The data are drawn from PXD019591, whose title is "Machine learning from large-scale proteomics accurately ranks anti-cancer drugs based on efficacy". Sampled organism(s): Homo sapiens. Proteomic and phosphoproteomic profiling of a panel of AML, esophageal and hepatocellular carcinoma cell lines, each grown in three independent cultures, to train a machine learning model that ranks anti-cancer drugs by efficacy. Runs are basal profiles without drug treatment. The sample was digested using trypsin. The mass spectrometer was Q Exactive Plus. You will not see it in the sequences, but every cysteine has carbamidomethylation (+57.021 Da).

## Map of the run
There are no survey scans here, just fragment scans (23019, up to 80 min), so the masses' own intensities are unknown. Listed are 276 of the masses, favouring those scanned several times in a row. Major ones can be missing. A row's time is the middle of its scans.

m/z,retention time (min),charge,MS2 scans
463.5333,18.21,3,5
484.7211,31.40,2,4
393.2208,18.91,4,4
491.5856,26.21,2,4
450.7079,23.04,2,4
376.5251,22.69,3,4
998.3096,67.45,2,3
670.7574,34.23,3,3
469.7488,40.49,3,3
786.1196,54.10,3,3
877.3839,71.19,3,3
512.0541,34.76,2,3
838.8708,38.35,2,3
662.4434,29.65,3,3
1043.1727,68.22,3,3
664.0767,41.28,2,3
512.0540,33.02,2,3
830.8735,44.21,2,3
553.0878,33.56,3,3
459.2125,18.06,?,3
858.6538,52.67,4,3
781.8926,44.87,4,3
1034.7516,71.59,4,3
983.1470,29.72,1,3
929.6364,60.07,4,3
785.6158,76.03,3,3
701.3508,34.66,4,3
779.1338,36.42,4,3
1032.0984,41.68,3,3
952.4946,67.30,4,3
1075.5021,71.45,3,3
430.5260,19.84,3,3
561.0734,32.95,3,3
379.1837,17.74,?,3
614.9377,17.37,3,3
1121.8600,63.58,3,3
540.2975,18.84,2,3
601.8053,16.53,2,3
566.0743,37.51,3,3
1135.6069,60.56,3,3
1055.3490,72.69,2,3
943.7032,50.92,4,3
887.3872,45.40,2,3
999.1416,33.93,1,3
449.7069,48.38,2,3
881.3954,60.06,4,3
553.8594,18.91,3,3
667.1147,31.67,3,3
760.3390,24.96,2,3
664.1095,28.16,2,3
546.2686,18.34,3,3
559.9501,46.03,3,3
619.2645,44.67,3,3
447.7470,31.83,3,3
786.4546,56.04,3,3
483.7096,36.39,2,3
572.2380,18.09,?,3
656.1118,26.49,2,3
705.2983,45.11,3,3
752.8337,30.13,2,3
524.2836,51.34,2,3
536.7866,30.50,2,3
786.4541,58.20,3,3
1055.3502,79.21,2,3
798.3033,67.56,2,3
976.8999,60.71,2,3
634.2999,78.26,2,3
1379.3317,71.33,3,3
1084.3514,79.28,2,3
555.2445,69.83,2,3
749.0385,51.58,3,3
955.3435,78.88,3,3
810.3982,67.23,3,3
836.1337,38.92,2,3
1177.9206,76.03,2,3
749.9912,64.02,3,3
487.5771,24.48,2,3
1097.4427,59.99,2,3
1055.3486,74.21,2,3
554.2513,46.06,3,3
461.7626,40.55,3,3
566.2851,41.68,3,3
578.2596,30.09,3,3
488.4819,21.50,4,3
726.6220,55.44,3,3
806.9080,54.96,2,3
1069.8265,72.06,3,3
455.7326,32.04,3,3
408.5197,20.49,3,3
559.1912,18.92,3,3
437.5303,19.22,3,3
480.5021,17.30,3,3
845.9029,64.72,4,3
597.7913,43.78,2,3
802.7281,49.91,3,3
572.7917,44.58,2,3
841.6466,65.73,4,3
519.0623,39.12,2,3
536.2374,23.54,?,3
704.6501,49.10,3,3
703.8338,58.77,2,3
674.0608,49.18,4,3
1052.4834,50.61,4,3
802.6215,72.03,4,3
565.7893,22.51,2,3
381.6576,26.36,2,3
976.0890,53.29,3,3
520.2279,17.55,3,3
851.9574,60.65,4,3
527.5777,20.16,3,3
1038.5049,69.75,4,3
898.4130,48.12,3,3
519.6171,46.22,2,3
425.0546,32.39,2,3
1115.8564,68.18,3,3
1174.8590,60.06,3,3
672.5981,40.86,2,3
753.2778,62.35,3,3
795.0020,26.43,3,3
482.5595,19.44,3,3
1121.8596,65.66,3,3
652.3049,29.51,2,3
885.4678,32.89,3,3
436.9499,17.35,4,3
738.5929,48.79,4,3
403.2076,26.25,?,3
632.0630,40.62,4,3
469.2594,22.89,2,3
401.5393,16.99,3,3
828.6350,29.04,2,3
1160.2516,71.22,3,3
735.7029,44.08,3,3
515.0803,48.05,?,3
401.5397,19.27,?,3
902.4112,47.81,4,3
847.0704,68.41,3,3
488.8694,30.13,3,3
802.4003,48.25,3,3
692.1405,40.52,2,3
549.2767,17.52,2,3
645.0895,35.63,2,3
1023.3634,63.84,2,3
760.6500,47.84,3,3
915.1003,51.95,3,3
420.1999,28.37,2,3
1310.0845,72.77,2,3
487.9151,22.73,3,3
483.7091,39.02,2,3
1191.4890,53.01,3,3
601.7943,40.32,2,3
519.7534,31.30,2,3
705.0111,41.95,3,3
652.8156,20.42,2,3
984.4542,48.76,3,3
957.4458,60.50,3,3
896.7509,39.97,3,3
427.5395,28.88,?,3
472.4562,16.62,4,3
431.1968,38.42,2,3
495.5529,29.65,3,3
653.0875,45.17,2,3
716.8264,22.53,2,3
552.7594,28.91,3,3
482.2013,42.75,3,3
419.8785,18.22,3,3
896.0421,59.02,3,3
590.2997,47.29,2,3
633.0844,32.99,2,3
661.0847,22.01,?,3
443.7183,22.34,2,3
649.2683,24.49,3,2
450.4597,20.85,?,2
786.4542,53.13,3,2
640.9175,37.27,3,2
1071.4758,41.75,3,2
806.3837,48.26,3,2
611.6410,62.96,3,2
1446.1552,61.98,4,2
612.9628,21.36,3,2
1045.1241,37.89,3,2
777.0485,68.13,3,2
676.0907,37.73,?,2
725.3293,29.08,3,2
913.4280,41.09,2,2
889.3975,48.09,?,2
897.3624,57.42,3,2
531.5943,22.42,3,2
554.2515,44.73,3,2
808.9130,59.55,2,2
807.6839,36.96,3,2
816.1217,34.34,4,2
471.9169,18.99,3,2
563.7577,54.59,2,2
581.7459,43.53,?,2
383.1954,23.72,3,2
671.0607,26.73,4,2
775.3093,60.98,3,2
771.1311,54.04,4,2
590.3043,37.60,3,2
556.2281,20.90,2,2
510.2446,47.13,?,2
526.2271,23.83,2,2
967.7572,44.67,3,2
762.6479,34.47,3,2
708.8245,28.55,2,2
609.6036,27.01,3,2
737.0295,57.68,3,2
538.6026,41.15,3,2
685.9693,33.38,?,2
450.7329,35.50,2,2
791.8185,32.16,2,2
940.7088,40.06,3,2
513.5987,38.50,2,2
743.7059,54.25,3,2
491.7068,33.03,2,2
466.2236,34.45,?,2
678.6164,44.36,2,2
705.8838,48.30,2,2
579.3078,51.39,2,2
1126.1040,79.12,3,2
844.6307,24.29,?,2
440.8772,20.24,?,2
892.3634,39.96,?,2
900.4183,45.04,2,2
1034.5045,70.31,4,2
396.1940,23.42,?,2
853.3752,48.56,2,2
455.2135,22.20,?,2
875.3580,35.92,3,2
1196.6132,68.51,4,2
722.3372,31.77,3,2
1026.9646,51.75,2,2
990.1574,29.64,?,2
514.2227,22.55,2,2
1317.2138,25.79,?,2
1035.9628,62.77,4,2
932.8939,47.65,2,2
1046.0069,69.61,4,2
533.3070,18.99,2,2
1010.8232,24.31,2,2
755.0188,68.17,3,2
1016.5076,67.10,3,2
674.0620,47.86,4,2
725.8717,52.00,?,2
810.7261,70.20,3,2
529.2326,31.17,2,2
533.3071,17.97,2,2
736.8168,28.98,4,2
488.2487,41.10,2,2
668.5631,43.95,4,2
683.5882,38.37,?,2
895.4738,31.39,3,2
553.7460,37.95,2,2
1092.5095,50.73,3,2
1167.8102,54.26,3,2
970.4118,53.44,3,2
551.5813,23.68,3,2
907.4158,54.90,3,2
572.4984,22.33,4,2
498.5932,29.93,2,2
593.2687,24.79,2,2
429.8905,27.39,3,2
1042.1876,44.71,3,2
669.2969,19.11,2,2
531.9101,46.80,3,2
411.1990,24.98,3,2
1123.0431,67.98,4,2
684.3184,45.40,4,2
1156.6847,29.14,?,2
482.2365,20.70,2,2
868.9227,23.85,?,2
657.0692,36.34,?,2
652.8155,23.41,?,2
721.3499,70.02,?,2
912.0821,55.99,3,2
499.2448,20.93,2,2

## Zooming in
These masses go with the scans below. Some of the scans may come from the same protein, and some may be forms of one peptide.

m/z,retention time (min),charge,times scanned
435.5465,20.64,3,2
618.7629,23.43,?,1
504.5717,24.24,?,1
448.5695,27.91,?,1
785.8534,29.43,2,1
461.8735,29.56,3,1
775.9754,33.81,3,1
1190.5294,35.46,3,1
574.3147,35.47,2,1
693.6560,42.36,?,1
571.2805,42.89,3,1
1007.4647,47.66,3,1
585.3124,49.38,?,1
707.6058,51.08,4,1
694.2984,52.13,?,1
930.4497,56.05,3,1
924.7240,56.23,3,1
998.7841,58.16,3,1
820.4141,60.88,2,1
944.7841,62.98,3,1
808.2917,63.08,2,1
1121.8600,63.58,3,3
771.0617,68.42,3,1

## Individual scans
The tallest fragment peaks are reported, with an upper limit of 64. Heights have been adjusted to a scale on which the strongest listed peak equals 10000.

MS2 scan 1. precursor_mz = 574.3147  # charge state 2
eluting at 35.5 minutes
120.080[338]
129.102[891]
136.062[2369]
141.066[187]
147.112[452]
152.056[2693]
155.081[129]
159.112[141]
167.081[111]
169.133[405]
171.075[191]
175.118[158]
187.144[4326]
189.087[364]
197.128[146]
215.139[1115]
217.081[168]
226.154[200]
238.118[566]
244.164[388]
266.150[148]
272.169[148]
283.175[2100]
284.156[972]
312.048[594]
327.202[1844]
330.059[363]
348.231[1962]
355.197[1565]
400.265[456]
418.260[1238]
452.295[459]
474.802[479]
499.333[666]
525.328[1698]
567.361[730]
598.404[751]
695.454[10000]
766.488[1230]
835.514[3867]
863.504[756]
Ranked matches:
1. TIS[+79.9663]APVVRPK, probability 0.99
From: Protein Mdm4 (MDM4, O15151)
Ions assigned: y1-H2O+ = 129.102, y1+ = 147.112, a2+ = 187.144, b2-H2O+ = 197.128, b2+ = 215.139, y2-H2O+ = 226.154, y2+ = 244.164, b3-H3PO4+ = 284.156, y6++ = 348.231, b4-H3PO4+ = 355.197, y3+ = 400.265, y8-H3PO4++ = 418.260, internal PVVR = 452.295, y9-H3PO4++ = 474.802, y4+ = 499.333, p-H3PO4++ = 525.328, y5+ = 598.404, y6+ = 695.454, y7+ = 766.488, y8-H3PO4+ = 835.514

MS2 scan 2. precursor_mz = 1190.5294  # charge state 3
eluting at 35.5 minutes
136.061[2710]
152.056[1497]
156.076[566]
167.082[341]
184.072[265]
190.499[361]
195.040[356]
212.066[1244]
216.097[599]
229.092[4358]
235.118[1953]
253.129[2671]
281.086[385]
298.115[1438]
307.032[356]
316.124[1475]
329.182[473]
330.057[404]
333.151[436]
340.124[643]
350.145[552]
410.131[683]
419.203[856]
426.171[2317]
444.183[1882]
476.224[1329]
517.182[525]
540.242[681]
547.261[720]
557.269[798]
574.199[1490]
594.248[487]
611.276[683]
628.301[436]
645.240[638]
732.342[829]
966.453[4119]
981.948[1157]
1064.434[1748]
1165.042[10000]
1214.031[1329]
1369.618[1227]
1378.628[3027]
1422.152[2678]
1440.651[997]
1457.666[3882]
Ranked matches:
1. NNSQIASGQNQPQAAAGSHQLSMGQPHNAAGPS[+79.9663]PH, probability 0.90
From: Rho GTPase-activating protein 17 (ARHGAP17, Q68EM7)
Ions assigned: y1+ = 156.076, b2-NH3+ = 212.066, internal SQ = 216.097, b2+ = 229.092, y2-H2O+ = 235.118, y2+ = 253.129, b3-H2O+ = 298.115, b3+ = 316.124, internal SQI = 329.182, y4-H3PO4+ = 419.203, b4-H2O+ = 426.171, b4+ = 444.183, y5-H3PO4+ = 476.224, y4+ = 517.182, b5-NH3+ = 540.242, y6-H3PO4+ = 547.261, b5+ = 557.269, y5+ = 574.199, b6-NH3+ = 611.276, b6+ = 628.301, y6+ = 645.240, y8-H3PO4+ = 732.342, y10-H3PO4+ = 966.453, y20-H3PO4++ = 981.948, y10+ = 1064.434, y14-H3PO4+ = 1369.618

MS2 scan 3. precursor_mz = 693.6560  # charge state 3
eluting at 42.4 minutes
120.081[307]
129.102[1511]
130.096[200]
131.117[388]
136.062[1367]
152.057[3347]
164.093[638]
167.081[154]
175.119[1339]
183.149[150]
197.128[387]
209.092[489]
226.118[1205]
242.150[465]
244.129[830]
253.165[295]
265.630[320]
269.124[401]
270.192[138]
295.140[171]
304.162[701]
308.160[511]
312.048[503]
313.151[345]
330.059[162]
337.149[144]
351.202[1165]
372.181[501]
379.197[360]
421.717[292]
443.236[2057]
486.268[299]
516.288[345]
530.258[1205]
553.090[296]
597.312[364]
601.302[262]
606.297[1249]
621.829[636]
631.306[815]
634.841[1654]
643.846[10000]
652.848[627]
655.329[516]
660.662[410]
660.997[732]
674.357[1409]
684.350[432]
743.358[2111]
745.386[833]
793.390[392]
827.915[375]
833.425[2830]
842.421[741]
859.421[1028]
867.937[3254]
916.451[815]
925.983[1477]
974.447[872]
Ranked matches:
1. [-17.0265]-QLT[+79.9663]ANTGHTIHVHYPGNR, probability 0.65
2. [-17.0265]-QLTANT[+79.9663]GHTIHVHYPGNR, probability 0.20
3. [-17.0265]-QLTANTGHT[+79.9663]IHVHYPGNR, probability 0.05
Too few site-determining ions to place the modification firmly.
From: E3 ubiquitin-protein ligase HUWE1 (HUWE1, Q7Z6Z7)
Ions assigned, taking the likeliest candidate: y1+ = 175.119, a2+ = 197.128, y5-NH3++ = 295.140, b3-H3PO4+ = 308.160, y6++ = 372.181, b4-H3PO4+ = 379.197, y7++ = 421.717, y4+ = 443.236, y10++ = 597.312, y5+ = 606.297, p-H3PO4+++ = 660.997, y6+ = 743.358, y14-NH3++ = 793.390, y7+ = 842.421

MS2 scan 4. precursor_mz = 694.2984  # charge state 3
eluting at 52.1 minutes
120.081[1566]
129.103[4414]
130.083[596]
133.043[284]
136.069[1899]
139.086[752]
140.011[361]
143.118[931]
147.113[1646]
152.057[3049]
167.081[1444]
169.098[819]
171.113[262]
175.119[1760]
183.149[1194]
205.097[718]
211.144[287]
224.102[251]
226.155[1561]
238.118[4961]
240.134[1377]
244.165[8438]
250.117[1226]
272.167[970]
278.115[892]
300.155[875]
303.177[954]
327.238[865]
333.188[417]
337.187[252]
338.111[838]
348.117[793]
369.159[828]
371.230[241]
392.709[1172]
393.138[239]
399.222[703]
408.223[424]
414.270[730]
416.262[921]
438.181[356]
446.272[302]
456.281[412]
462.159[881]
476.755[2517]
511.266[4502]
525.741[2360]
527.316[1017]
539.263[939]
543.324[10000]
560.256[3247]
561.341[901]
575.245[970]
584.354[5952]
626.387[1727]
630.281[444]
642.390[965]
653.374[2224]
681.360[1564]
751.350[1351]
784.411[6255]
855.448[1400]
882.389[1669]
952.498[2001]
Ranked matches:
1. KVVEAVNSDS[+79.9663]DS[+79.9663]EFGIPK, probability 0.40
2. KVVEAVNS[+79.9663]DSDS[+79.9663]EFGIPK, probability 0.30
3. KVVEAVNS[+79.9663]DS[+79.9663]DSEFGIPK, probability 0.20
Too few site-determining ions to place the modification firmly.
From: DNA topoisomerase 2-beta (TOP2B, Q02880)
Ions assigned, taking the likeliest candidate: immonium F = 120.081, y1-H2O+ = 129.103, y1+ = 147.113, b2-NH3+ = 211.144, y2-H2O+ = 226.155, y2+ = 244.165, b3+ = 327.238, y4+ = 414.270, b4+ = 456.281, b5+ = 527.316, y5+ = 561.341, b6+ = 626.387

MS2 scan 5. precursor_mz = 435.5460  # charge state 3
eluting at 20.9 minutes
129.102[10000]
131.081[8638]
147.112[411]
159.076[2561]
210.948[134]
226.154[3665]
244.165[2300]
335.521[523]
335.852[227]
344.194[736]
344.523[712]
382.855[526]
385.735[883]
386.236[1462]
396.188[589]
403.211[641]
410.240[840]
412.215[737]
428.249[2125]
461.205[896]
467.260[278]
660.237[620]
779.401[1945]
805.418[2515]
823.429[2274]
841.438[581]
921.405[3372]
Ranked matches: no confident match

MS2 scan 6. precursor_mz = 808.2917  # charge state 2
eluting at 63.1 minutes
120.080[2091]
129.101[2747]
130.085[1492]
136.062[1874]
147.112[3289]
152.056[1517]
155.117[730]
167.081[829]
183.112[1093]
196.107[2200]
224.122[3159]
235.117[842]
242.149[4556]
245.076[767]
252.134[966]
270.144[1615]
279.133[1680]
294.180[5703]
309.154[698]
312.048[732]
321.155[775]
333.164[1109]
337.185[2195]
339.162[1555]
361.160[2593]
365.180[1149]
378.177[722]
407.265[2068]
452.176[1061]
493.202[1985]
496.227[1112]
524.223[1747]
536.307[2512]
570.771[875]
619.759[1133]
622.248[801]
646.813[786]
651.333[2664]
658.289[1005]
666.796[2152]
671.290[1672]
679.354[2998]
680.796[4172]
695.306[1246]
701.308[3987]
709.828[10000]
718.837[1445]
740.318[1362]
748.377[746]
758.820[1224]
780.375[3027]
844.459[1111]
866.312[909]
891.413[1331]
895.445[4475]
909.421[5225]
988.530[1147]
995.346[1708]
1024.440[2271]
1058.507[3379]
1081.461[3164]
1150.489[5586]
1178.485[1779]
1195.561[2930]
Ranked matches:
1. SS[+79.9663]LS[+79.9663]GDEEDELFK, probability 0.50
2. S[+79.9663]SLS[+79.9663]GDEEDELFK, probability 0.50
Too few site-determining ions to place the modification firmly.
From: FK506-binding protein 15 (FKBP15, Q5T1M5)
Ions assigned, taking the likeliest candidate: immonium F = 120.080, y1-H2O+ = 129.101, y1-NH3+ = 130.085, y1+ = 147.112, b3-H3PO4+ = 270.144, y2+ = 294.180, y3+ = 407.265, y4+ = 536.307, y5+ = 651.333, y6+ = 780.375, y7-H2O+ = 891.413, y7+ = 909.421, y8+ = 1024.440, y9+ = 1081.461, y10-H3PO4+ = 1150.489

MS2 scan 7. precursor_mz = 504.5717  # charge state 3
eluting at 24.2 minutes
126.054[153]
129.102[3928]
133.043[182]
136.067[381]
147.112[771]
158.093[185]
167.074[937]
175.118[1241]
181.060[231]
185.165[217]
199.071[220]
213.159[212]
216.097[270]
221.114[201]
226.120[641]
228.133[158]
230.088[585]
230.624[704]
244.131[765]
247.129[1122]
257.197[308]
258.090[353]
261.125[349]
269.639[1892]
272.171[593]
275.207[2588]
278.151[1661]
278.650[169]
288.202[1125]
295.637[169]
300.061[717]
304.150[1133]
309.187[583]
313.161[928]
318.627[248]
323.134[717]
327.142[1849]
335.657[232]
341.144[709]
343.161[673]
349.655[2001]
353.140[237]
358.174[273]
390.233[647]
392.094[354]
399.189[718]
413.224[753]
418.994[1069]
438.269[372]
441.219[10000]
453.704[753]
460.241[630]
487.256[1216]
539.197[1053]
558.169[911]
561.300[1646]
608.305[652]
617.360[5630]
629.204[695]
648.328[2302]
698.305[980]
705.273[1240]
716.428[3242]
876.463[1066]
Ranked matches:
1. S[+79.9663]RSQPCVLNDKK, probability 0.55
2. SRS[+79.9663]QPCVLNDKK, probability 0.45
Too few site-determining ions to place the modification firmly.
From: Protein FAM53B (FAM53B, Q14153)
Ions assigned, taking the likeliest candidate: y1-H2O+ = 129.102, immonium C(cam) = 133.043, y1+ = 147.112, internal VL-CO = 185.165, internal VL = 213.159, internal SQ = 216.097, b4-H3PO4++ = 221.114, internal QP = 226.120, internal LN = 228.133, y4-NH3++ = 244.131, y2-H2O+ = 257.197, internal PC = 258.090, b5-H3PO4++ = 269.639, y2+ = 275.207, y5++ = 309.187, b3-H3PO4+ = 313.161, b5++ = 318.627, internal LND = 343.161, b6-H3PO4++ = 349.655, internal NDK = 358.174, y3+ = 390.233, b7-H3PO4++ = 399.189, b4-H3PO4+ = 441.219, y8++ = 487.256, b4+ = 539.197, y5+ = 617.360, b6-H3PO4+ = 698.305, y6+ = 716.428, y7+ = 876.463

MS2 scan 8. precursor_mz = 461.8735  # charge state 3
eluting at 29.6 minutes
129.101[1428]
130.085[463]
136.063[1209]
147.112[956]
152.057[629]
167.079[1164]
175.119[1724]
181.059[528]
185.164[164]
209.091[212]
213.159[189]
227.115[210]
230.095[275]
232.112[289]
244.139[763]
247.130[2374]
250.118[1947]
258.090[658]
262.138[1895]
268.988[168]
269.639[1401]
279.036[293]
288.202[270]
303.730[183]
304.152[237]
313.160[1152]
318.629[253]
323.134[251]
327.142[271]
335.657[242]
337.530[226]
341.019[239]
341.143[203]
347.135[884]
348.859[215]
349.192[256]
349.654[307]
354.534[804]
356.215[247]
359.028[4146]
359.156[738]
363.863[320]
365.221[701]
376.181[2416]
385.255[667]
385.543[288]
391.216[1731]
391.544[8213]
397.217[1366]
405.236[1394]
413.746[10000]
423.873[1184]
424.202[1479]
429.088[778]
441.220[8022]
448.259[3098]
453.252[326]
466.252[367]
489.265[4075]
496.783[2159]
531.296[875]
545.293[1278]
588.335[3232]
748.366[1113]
Ranked matches:
1. SRS[+79.9663]QPCVLNDK, probability 0.98
From: Protein FAM53B (FAM53B, Q14153)
Ions assigned: y1-H2O+ = 129.101, y1-NH3+ = 130.085, y1+ = 147.112, b2-NH3+ = 227.115, b2+ = 244.139, y2+ = 262.138, b5-H3PO4++ = 269.639, b3-H3PO4+ = 313.160, b5++ = 318.629, b6-H3PO4++ = 349.654, y3-NH3+ = 359.156, y3+ = 376.181, b4-H3PO4+ = 441.220, y4+ = 489.265, y5+ = 588.335, y6+ = 748.366

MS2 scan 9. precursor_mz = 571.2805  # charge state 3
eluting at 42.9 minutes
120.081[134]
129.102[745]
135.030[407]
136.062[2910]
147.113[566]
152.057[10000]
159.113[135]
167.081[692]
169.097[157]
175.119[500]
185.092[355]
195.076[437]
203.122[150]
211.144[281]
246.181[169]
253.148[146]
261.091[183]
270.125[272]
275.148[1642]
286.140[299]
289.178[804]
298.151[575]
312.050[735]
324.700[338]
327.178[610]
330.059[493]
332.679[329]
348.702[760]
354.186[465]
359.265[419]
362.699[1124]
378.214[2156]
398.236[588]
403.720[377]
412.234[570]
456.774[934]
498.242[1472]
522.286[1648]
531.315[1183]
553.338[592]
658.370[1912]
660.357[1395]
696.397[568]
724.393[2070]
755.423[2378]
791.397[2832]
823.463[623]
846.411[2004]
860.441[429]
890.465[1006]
Ranked matches:
1. KRPAS[+79.9663]MAVMEGDLVK, probability 0.99
From: Rho GTPase-activating protein 17 (ARHGAP17, Q68EM7)
Ions assigned: y1-H2O+ = 129.102, y1+ = 147.113, y2+ = 246.181, internal GDL = 286.140, b6-H3PO4++ = 327.178, y3+ = 359.265, b7-H3PO4++ = 362.699, b8-H3PO4++ = 412.234, y5+ = 531.315, y6+ = 660.357, b7-H3PO4+ = 724.393, y7+ = 791.397, b8-H3PO4+ = 823.463, y8+ = 890.465

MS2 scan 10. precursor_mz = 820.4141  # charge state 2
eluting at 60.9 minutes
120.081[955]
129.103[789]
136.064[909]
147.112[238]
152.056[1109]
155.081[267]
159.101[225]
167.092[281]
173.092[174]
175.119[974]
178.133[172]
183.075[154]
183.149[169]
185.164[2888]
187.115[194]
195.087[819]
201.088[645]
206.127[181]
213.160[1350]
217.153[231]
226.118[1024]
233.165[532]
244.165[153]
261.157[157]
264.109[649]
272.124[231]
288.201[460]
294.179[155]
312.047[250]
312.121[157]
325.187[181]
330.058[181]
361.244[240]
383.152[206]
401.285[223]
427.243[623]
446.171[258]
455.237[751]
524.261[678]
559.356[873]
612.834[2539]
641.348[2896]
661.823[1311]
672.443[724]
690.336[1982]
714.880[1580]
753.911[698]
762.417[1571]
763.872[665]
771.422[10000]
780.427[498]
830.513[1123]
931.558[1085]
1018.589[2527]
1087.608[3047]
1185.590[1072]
Ranked matches:
1. LFGHS[+79.9663]STSALSAILR, probability 0.98
From: E3 ubiquitin-protein ligase HUWE1 (HUWE1, Q7Z6Z7)
Ions assigned: immonium F = 120.081, internal GH-CO = 167.092, y1+ = 175.119, internal GH = 195.087, a2+ = 233.165, b2+ = 261.157, y2+ = 288.201, y3+ = 401.285, a4+ = 427.243, b4+ = 455.237, b5-H3PO4+ = 524.261, y5+ = 559.356, y12-H3PO4++ = 612.834, y13-H3PO4++ = 641.348, y12++ = 661.823, y6+ = 672.443, y13++ = 690.336, y14-H3PO4++ = 714.880, y14++ = 763.872, p-H3PO4++ = 771.422, y8+ = 830.513, y9+ = 931.558, y10+ = 1018.589, y11-H3PO4+ = 1087.608, y11+ = 1185.590

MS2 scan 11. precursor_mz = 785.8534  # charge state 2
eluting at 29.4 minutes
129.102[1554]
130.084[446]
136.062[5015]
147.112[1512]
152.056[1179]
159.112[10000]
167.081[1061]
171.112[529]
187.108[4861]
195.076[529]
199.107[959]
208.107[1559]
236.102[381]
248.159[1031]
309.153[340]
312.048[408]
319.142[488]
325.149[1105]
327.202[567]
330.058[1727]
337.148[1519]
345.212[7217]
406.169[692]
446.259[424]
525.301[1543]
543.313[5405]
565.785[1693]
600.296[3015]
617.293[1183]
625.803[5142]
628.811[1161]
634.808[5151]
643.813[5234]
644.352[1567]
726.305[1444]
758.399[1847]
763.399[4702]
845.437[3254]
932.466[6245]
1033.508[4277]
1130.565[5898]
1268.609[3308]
Ranked matches:
1. SVSS[+79.9663]PTSSNTPTPTK, probability 0.98
From: Cytospin-B (SPECC1, Q5M775)
Ions assigned: y1-H2O+ = 129.102, y1-NH3+ = 130.084, y1+ = 147.112, a2+ = 159.112, internal PT-CO = 171.112, b2+ = 187.108, internal PT = 199.107, y2+ = 248.159, y3-H2O+ = 327.202, y3+ = 345.212, y4+ = 446.259, y5-H2O+ = 525.301, y5+ = 543.313, y11++ = 565.785, y12-H3PO4++ = 600.296, y13-H3PO4++ = 643.813, y6+ = 644.352, y7+ = 758.399, y8+ = 845.437, y9+ = 932.466, y10+ = 1033.508, y11+ = 1130.565

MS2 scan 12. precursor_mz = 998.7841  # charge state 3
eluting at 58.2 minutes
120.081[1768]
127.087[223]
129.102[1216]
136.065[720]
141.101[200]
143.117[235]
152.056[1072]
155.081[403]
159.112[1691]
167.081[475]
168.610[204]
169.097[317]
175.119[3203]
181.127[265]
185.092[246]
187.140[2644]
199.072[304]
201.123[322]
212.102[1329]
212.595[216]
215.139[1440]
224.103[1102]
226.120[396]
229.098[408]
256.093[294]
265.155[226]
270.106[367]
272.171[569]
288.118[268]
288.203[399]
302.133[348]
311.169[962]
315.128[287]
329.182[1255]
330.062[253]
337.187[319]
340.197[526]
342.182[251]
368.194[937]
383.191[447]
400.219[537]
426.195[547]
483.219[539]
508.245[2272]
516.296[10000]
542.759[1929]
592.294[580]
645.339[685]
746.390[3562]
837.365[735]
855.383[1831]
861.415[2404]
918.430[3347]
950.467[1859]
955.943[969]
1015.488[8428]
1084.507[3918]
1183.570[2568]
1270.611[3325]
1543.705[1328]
Ranked matches:
1. TLNAEGTDALGPNVDGTSVS[+79.9663]PGDTEPMIR, probability 0.99
From: Cytospin-B (SPECC1, Q5M775)
Ions assigned: internal GP-CO = 127.087, internal GP = 155.081, y1+ = 175.119, internal PN = 212.102, b2+ = 215.139, internal PM = 229.098, internal PGD = 270.106, internal EGT = 288.118, y2+ = 288.203, b3-H2O+ = 311.169, internal NAE = 315.128, b3+ = 329.182, internal PMI = 342.182, internal GPNV = 368.194, b4-NH3+ = 383.191, b4+ = 400.219, internal PNVD = 426.195, internal PNVDG = 483.219, y9++ = 508.245, y4+ = 516.296, y10-H3PO4++ = 542.759, y11-H3PO4++ = 592.294, y5+ = 645.339, y6+ = 746.390, b9-H2O+ = 855.383, y7+ = 861.415, y8+ = 918.430, y19-H3PO4++ = 955.943, y9+ = 1015.488, y10-H3PO4+ = 1084.507, y11-H3PO4+ = 1183.570, y12-H3PO4+ = 1270.611, y15-H3PO4+ = 1543.705

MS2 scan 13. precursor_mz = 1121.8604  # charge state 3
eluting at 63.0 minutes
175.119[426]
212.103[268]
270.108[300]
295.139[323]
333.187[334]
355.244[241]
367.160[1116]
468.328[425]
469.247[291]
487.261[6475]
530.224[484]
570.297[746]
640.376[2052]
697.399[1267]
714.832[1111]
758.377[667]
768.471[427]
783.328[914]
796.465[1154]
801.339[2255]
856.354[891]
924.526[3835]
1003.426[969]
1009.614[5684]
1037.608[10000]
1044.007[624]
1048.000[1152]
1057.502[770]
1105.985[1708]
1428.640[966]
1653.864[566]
Ranked matches:
1. RVVLGDGVQLPPGDYSTT[+79.9663]PGGTLFSTT[+79.9663]PGGTR, probability 0.40
2. RVVLGDGVQLPPGDY[+79.9663]STTPGGTLFSTT[+79.9663]PGGTR, probability 0.20
3. RVVLGDGVQLPPGDYS[+79.9663]TTPGGTLFSTT[+79.9663]PGGTR, probability 0.15
4. RVVLGDGVQLPPGDYST[+79.9663]TPGGTLFSTT[+79.9663]PGGTR, probability 0.05
Too few site-determining ions to place the modification firmly.
From: Eukaryotic translation initiation factor 4E-binding protein 1 (EIF4EBP1, Q13541), if the peptide is right
Ions assigned, taking the likeliest candidate: y1+ = 175.119, internal PGG = 212.103, internal PGD = 270.108, y3+ = 333.187, b3+ = 355.244, internal PPGD = 367.160, b4+ = 468.328, y5-H2O+ = 469.247, y5+ = 487.261, internal PPGDY = 530.224, y6-H3PO4+ = 570.297, b6+ = 640.376, b7+ = 697.399, y14++ = 714.832, y8-H3PO4+ = 758.377, a8+ = 768.471, b8+ = 796.465, y8+ = 856.354, b9+ = 924.526, y9+ = 1003.426, a10+ = 1009.614, b10+ = 1037.608, y14+ = 1428.640, b16+ = 1653.864

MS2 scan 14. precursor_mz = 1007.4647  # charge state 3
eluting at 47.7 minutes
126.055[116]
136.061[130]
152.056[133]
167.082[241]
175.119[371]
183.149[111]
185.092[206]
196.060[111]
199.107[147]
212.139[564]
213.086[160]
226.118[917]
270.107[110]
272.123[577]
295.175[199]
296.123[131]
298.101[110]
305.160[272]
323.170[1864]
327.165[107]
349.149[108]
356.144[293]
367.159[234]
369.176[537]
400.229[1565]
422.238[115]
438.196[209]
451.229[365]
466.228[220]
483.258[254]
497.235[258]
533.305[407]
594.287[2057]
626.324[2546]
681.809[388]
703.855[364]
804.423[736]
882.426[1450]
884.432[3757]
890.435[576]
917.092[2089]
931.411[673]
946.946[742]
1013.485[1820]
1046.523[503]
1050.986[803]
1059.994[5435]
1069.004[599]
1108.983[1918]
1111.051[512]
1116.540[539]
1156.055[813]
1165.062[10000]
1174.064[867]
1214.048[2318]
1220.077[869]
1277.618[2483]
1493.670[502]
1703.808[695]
Ranked matches:
1. VGDPPQPLPEEPMEVQGAERAS[+79.9663]PEPQR, probability 0.90
From: Large proline-rich protein BAG6 (BAG6, P46379)
Ions assigned: y1+ = 175.119, internal DP-CO = 185.092, internal DP = 213.086, internal PQ = 226.118, internal GDP = 270.107, b3+ = 272.123, internal PPQ = 323.170, internal PEE = 356.144, internal GDPP = 367.159, b4+ = 369.176, y3+ = 400.229, internal DPPQ = 438.196, b5+ = 466.228, internal PPQPL = 533.305, b6+ = 594.287, y5+ = 626.324, y13-H3PO4++ = 703.855, b8+ = 804.423, y16-H3PO4++ = 882.426, y24+++ = 917.092, y16++ = 931.411, y17-H3PO4++ = 946.946, b10-NH3+ = 1013.485, y19-H3PO4++ = 1059.994, y19++ = 1108.983, y20-H3PO4++ = 1116.540, y21-H3PO4++ = 1165.062, y21++ = 1214.048, y23-H3PO4++ = 1277.618

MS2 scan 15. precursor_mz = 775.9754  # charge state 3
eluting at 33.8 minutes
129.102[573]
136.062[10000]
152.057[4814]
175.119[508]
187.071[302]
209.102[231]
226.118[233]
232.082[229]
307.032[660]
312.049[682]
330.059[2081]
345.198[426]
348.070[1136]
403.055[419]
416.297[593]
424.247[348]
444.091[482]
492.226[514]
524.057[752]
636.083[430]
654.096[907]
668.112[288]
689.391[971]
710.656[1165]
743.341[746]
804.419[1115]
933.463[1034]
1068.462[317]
Ranked matches:
1. KDS[+79.9663]NELSDS[+79.9663]AGEEDSADLKR, probability 0.35
2. KDS[+79.9663]NELS[+79.9663]DSAGEEDSADLKR, probability 0.30
3. KDSNELS[+79.9663]DS[+79.9663]AGEEDSADLKR, probability 0.25
Too few site-determining ions to place the modification firmly.
From: ATPase MORC2 (MORC2, Q9Y6X9)
Ions assigned, taking the likeliest candidate: y1+ = 175.119, b2-H2O+ = 226.118, y6++ = 345.198, y3+ = 416.297, y6+ = 689.391, y7+ = 804.419, y8+ = 933.463

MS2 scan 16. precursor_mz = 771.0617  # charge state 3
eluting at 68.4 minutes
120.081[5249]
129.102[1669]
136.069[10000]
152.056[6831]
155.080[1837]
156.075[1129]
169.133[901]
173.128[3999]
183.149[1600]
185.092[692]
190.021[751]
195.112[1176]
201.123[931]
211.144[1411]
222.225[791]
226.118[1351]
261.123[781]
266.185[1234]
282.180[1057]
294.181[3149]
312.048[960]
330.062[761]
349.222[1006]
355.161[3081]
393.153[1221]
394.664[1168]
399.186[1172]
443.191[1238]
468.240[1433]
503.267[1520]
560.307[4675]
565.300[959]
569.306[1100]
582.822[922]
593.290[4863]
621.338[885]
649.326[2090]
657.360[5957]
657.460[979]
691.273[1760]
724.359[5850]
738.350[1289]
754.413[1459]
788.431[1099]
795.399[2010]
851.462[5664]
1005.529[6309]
Ranked matches:
1. SIS[+79.9663]EIKPPNLFPLAPQEITH, probability 0.45
2. S[+79.9663]ISEIKPPNLFPLAPQEITH, probability 0.45
Too few site-determining ions to place the modification firmly.
From: Cytosolic purine 5'-nucleotidase (NT5C2, P49902)
Ions assigned, taking the likeliest candidate: immonium F = 120.081, y1+ = 156.075, a2+ = 173.128, b2+ = 201.123, internal PLA = 282.180, internal PQE = 355.161, b4-H3PO4+ = 399.186, internal PQEI = 468.240, y9++ = 503.267, internal PPNLF = 569.306, y6+ = 724.359, b6+ = 738.350, y7+ = 795.399, y15++ = 851.462, y9+ = 1005.529

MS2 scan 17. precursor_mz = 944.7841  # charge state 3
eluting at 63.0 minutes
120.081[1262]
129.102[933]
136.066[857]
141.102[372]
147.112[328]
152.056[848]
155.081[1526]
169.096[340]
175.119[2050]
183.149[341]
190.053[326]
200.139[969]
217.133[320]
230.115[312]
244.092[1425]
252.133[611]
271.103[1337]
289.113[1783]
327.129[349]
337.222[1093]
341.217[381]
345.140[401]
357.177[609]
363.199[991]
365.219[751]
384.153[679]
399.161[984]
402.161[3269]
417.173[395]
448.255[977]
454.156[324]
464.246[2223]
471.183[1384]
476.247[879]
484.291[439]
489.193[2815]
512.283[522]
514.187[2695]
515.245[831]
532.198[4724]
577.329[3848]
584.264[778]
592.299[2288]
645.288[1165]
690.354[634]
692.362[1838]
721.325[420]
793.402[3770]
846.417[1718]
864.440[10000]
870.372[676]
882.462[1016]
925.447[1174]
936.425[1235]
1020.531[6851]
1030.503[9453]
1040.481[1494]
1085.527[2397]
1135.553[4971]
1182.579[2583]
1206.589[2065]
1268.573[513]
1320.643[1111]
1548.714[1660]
Ranked matches:
1. [+43.0058]-SGTQDIQPGPLFNNNADGVATDITSTR, probability 0.85
From: Zinc finger CCCH-type antiviral protein 1 (ZC3HAV1, Q7Z2W4)
Ions assigned: immonium F = 120.081, internal PG = 155.081, y1+ = 175.119, internal TQ = 230.115, internal QD = 244.092, internal PGP = 252.133, b3-H2O+ = 271.103, b3+ = 289.113, internal TQD-H2O = 327.129, internal TQD = 345.140, internal QDI = 357.177, y3+ = 363.199, internal PGPL = 365.219, b4-H2O+ = 399.161, internal GTQD = 402.161, b4+ = 417.173, y4+ = 464.246, internal PGPLF = 512.283, b5-H2O+ = 514.187, b5+ = 532.198, y5+ = 577.329, b6+ = 645.288, y6+ = 692.362, y7+ = 793.402, y8+ = 864.440, y10+ = 1020.531, y20++ = 1030.503, y21-H2O++ = 1085.527, y11+ = 1135.553, y12+ = 1206.589, y13+ = 1320.643, y15+ = 1548.714

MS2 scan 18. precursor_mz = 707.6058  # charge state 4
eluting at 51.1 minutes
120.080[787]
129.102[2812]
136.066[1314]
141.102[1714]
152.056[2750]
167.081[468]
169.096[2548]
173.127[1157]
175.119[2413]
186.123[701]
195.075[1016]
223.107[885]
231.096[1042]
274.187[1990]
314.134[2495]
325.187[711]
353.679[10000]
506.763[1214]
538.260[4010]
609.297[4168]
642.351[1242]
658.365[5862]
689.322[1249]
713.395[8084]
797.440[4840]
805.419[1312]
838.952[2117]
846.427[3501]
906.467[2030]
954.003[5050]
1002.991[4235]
Ranked matches:
1. KVNVTVDYIRPAS[+79.9663]PATETVPAFSER, probability 0.65
2. KVNVT[+79.9663]VDYIRPASPATETVPAFSER, probability 0.25
Too few site-determining ions to place the modification firmly.
From: Staphylococcal nuclease domain-containing protein 1 (SND1, Q7KZF4)
Ions assigned, taking the likeliest candidate: immonium F = 120.080, internal PA-CO = 141.102, internal PA = 169.096, y1+ = 175.119, internal TE = 231.096, b3-NH3+ = 325.187, y6++ = 353.679, y4+ = 538.260, y5+ = 609.297, y6-NH3+ = 689.322, b13-H3PO4++ = 713.395, b15-H3PO4++ = 797.440, y7+ = 805.419, b15++ = 846.427, y8+ = 906.467, b18-H2O++ = 1002.991

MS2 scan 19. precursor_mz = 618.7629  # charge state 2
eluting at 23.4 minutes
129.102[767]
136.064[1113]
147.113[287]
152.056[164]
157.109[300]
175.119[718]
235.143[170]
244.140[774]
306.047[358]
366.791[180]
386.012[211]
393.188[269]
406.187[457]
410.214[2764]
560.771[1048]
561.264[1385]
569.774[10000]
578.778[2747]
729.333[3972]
Ranked matches:
1. RSPS[+79.9663]PPEACR, probability 0.90
From: Interferon regulatory factor 8 (IRF8, Q02556)
Ions assigned: y1-H2O+ = 157.109, y1+ = 175.119, b2+ = 244.140, y3+ = 406.187, b4-H3PO4+ = 410.214, p-H3PO4++ = 569.774, y6+ = 729.333

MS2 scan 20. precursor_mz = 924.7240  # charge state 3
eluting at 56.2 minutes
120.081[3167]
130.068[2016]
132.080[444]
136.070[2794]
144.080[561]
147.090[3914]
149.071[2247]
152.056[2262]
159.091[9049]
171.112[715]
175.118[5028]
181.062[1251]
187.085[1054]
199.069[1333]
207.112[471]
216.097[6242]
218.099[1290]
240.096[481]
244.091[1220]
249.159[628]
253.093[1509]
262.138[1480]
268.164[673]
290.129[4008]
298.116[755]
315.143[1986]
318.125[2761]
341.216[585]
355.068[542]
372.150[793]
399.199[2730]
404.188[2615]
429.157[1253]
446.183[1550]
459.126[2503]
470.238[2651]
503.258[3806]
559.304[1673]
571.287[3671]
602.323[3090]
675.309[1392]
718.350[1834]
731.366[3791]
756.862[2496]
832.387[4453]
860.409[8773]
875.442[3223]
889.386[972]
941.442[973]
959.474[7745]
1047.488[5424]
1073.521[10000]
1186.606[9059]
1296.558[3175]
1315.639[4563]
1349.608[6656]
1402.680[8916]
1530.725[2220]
Ranked matches:
1. SSSQYIES[+79.9663]FWQSSQSQNFTAHDK, probability 0.30
2. SSS[+79.9663]QYIESFWQSSQSQNFTAHDK, probability 0.20
3. SS[+79.9663]SQYIESFWQSSQSQNFTAHDK, probability 0.20
4. S[+79.9663]SSQYIESFWQSSQSQNFTAHDK, probability 0.10
Too few site-determining ions to place the modification firmly.
From: Torsin-1A-interacting protein 1 (TOR1AIP1, Q5JTV8), if the peptide is right
Ions assigned, taking the likeliest candidate: immonium F = 120.081, immonium W = 159.091, b3-H2O+ = 244.091, y2+ = 262.138, b4-H2O+ = 372.150, y3+ = 399.199, y4+ = 470.238, y5+ = 571.287, y12++ = 675.309, y6+ = 718.350, y7+ = 832.387, y9+ = 1047.488, y12+ = 1349.608

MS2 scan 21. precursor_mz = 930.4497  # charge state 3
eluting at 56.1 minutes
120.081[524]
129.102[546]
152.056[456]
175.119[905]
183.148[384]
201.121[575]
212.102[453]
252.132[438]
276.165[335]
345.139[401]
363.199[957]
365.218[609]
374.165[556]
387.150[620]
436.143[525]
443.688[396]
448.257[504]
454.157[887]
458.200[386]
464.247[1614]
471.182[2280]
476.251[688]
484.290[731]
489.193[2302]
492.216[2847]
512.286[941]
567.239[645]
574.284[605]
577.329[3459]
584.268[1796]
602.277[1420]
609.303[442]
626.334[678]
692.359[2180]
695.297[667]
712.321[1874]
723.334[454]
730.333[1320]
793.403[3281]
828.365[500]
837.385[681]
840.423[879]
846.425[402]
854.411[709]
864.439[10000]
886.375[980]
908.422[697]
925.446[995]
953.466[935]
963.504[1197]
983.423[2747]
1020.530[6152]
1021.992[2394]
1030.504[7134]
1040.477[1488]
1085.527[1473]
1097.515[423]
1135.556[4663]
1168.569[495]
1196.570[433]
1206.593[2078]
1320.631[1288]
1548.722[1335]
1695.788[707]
Relative to scan 17, the neutral mass is about 43.00 Da lighter. The peaks in common include that scan's y7+, y8+, y10+, y11+, y12+, y13+, y15+ and y20++. Moved by the same mass: scan 17's b4+ to 374.165, b5+ to 489.193, b6+ to 602.277.
Ranked matches:
1. SGTQDIQPGPLFNNNADGVATDITSTR, probability 0.99
From: Zinc finger CCCH-type antiviral protein 1 (ZC3HAV1, Q7Z2W4)
Ions assigned: immonium F = 120.081, y1+ = 175.119, internal PGP = 252.132, y2+ = 276.165, internal TQD = 345.139, y3+ = 363.199, internal PGPL = 365.218, b4+ = 374.165, y4+ = 464.247, b5-H2O+ = 471.182, b5+ = 489.193, internal PGPLF = 512.286, a6+ = 574.284, y5+ = 577.329, b6-H2O+ = 584.268, b6+ = 602.277, y6+ = 692.359, b7-H2O+ = 712.321, b7+ = 730.333, y7+ = 793.403, y8-H2O+ = 846.425, y8+ = 864.439, y18++ = 953.466, y9+ = 963.504, y10+ = 1020.530, y20-NH3++ = 1021.992, y20++ = 1030.504, y21-H2O++ = 1085.527, y11+ = 1135.556, y12+ = 1206.593, y13+ = 1320.631, y15+ = 1548.722, y16+ = 1695.788

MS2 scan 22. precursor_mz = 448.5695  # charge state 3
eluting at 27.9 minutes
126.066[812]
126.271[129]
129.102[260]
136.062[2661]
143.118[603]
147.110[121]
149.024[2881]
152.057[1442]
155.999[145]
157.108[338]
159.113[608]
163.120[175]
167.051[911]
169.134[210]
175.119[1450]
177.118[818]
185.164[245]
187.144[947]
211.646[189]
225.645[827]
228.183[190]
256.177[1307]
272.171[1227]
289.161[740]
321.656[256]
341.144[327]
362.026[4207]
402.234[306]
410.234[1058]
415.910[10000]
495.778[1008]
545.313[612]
Ranked matches:
1. RVPPPALS[+79.9663]RDR, probability 0.99
From: Eukaryotic translation initiation factor 3 subunit A (EIF3A, Q14152)
Ions assigned: y1-H2O+ = 157.108, y1+ = 175.119, b3++ = 177.118, b4++ = 225.645, a2+ = 228.183, b2+ = 256.177, p-H3PO4+++ = 415.910, y9-H3PO4++ = 495.778, y10-H3PO4++ = 545.313

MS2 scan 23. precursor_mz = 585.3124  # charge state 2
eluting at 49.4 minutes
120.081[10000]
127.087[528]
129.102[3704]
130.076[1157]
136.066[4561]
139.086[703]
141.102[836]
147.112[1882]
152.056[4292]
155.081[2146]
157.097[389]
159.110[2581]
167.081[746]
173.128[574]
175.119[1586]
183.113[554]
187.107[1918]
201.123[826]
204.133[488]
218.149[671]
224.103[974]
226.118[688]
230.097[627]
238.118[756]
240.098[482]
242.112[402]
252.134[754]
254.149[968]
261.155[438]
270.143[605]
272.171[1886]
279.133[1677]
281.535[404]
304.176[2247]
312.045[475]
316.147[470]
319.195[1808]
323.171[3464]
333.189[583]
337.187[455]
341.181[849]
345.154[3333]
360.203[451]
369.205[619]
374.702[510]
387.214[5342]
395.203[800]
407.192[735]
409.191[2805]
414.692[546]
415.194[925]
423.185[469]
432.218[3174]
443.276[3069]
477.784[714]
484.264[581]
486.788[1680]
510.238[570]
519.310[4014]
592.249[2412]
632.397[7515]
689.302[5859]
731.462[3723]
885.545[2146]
Ranked matches:
1. VST[+79.9663]AVLSITAK, probability 0.99
From: 26S proteasome non-ATPase regulatory subunit 1 (PSMD1, Q99460)
Ions assigned: y1-H2O+ = 129.102, y1+ = 147.112, a2+ = 159.110, b2+ = 187.107, y2-NH3+ = 201.123, y2+ = 218.149, b3-H3PO4+ = 270.143, y3+ = 319.195, b4-H3PO4+ = 341.181, y9-H3PO4++ = 443.276, y10-H3PO4++ = 486.788, y5+ = 519.310, y6+ = 632.397, y7+ = 731.462, y9-H3PO4+ = 885.545

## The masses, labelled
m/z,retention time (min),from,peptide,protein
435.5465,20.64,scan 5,unknown,-
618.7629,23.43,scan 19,RSPS[+79.9663]PPEACR,IRF8
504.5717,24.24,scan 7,S[+79.9663]RSQPCVLNDKK (site uncertain),FAM53B
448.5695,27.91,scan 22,RVPPPALS[+79.9663]RDR,EIF3A
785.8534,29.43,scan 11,SVSS[+79.9663]PTSSNTPTPTK,SPECC1
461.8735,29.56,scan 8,SRS[+79.9663]QPCVLNDK,FAM53B
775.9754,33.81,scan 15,KDS[+79.9663]NELSDS[+79.9663]AGEEDSADLKR (site uncertain),MORC2
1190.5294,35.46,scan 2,NNSQIASGQNQPQAAAGSHQLSMGQPHNAAGPS[+79.9663]PH,ARHGAP17
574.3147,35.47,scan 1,TIS[+79.9663]APVVRPK,MDM4
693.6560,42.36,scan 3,[-17.0265]-QLT[+79.9663]ANTGHTIHVHYPGNR (site uncertain),HUWE1
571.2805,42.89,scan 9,KRPAS[+79.9663]MAVMEGDLVK,ARHGAP17
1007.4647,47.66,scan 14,VGDPPQPLPEEPMEVQGAERAS[+79.9663]PEPQR,BAG6
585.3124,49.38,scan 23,VST[+79.9663]AVLSITAK,PSMD1
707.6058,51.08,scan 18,KVNVTVDYIRPAS[+79.9663]PATETVPAFSER (site uncertain),SND1
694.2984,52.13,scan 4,KVVEAVNSDS[+79.9663]DS[+79.9663]EFGIPK (site uncertain),TOP2B
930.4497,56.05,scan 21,SGTQDIQPGPLFNNNADGVATDITSTR,ZC3HAV1
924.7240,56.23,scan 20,SSSQYIES[+79.9663]FWQSSQSQNFTAHDK (only a guess),"TOR1AIP1, if the peptide is right"
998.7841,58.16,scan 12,TLNAEGTDALGPNVDGTSVS[+79.9663]PGDTEPMIR,SPECC1
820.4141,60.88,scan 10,LFGHS[+79.9663]STSALSAILR,HUWE1
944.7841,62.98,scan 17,[+43.0058]-SGTQDIQPGPLFNNNADGVATDITSTR,ZC3HAV1
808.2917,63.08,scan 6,SS[+79.9663]LS[+79.9663]GDEEDELFK (site uncertain),FKBP15
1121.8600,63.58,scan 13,RVVLGDGVQLPPGDYSTT[+79.9663]PGGTLFSTT[+79.9663]PGGTR (only a guess),"EIF4EBP1, if the peptide is right"
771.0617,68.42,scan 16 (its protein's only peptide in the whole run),SIS[+79.9663]EIKPPNLFPLAPQEITH (site uncertain),NT5C2 (rests on one peptide)

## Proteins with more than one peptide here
- Scans 2 and 9: 2 peptides of Rho GTPase-activating protein 17 (ARHGAP17, Q68EM7). These scans cover residues 480-494 and 593-627 of its 881 residues.
- Scans 3 and 10: 2 peptides of E3 ubiquitin-protein ligase HUWE1 (HUWE1, Q7Z6Z7). These scans cover residues 2552-2569 and 3112-3126 of its 4374 residues.
- Scans 7 and 8: 2 peptides of Protein FAM53B (FAM53B, Q14153). These scans cover residues 266-277 of its 422 residues.
- Scans 11 and 12: 2 peptides of Cytospin-B (SPECC1, Q5M775). These scans cover residues 131-145 and 199-227 of its 1068 residues.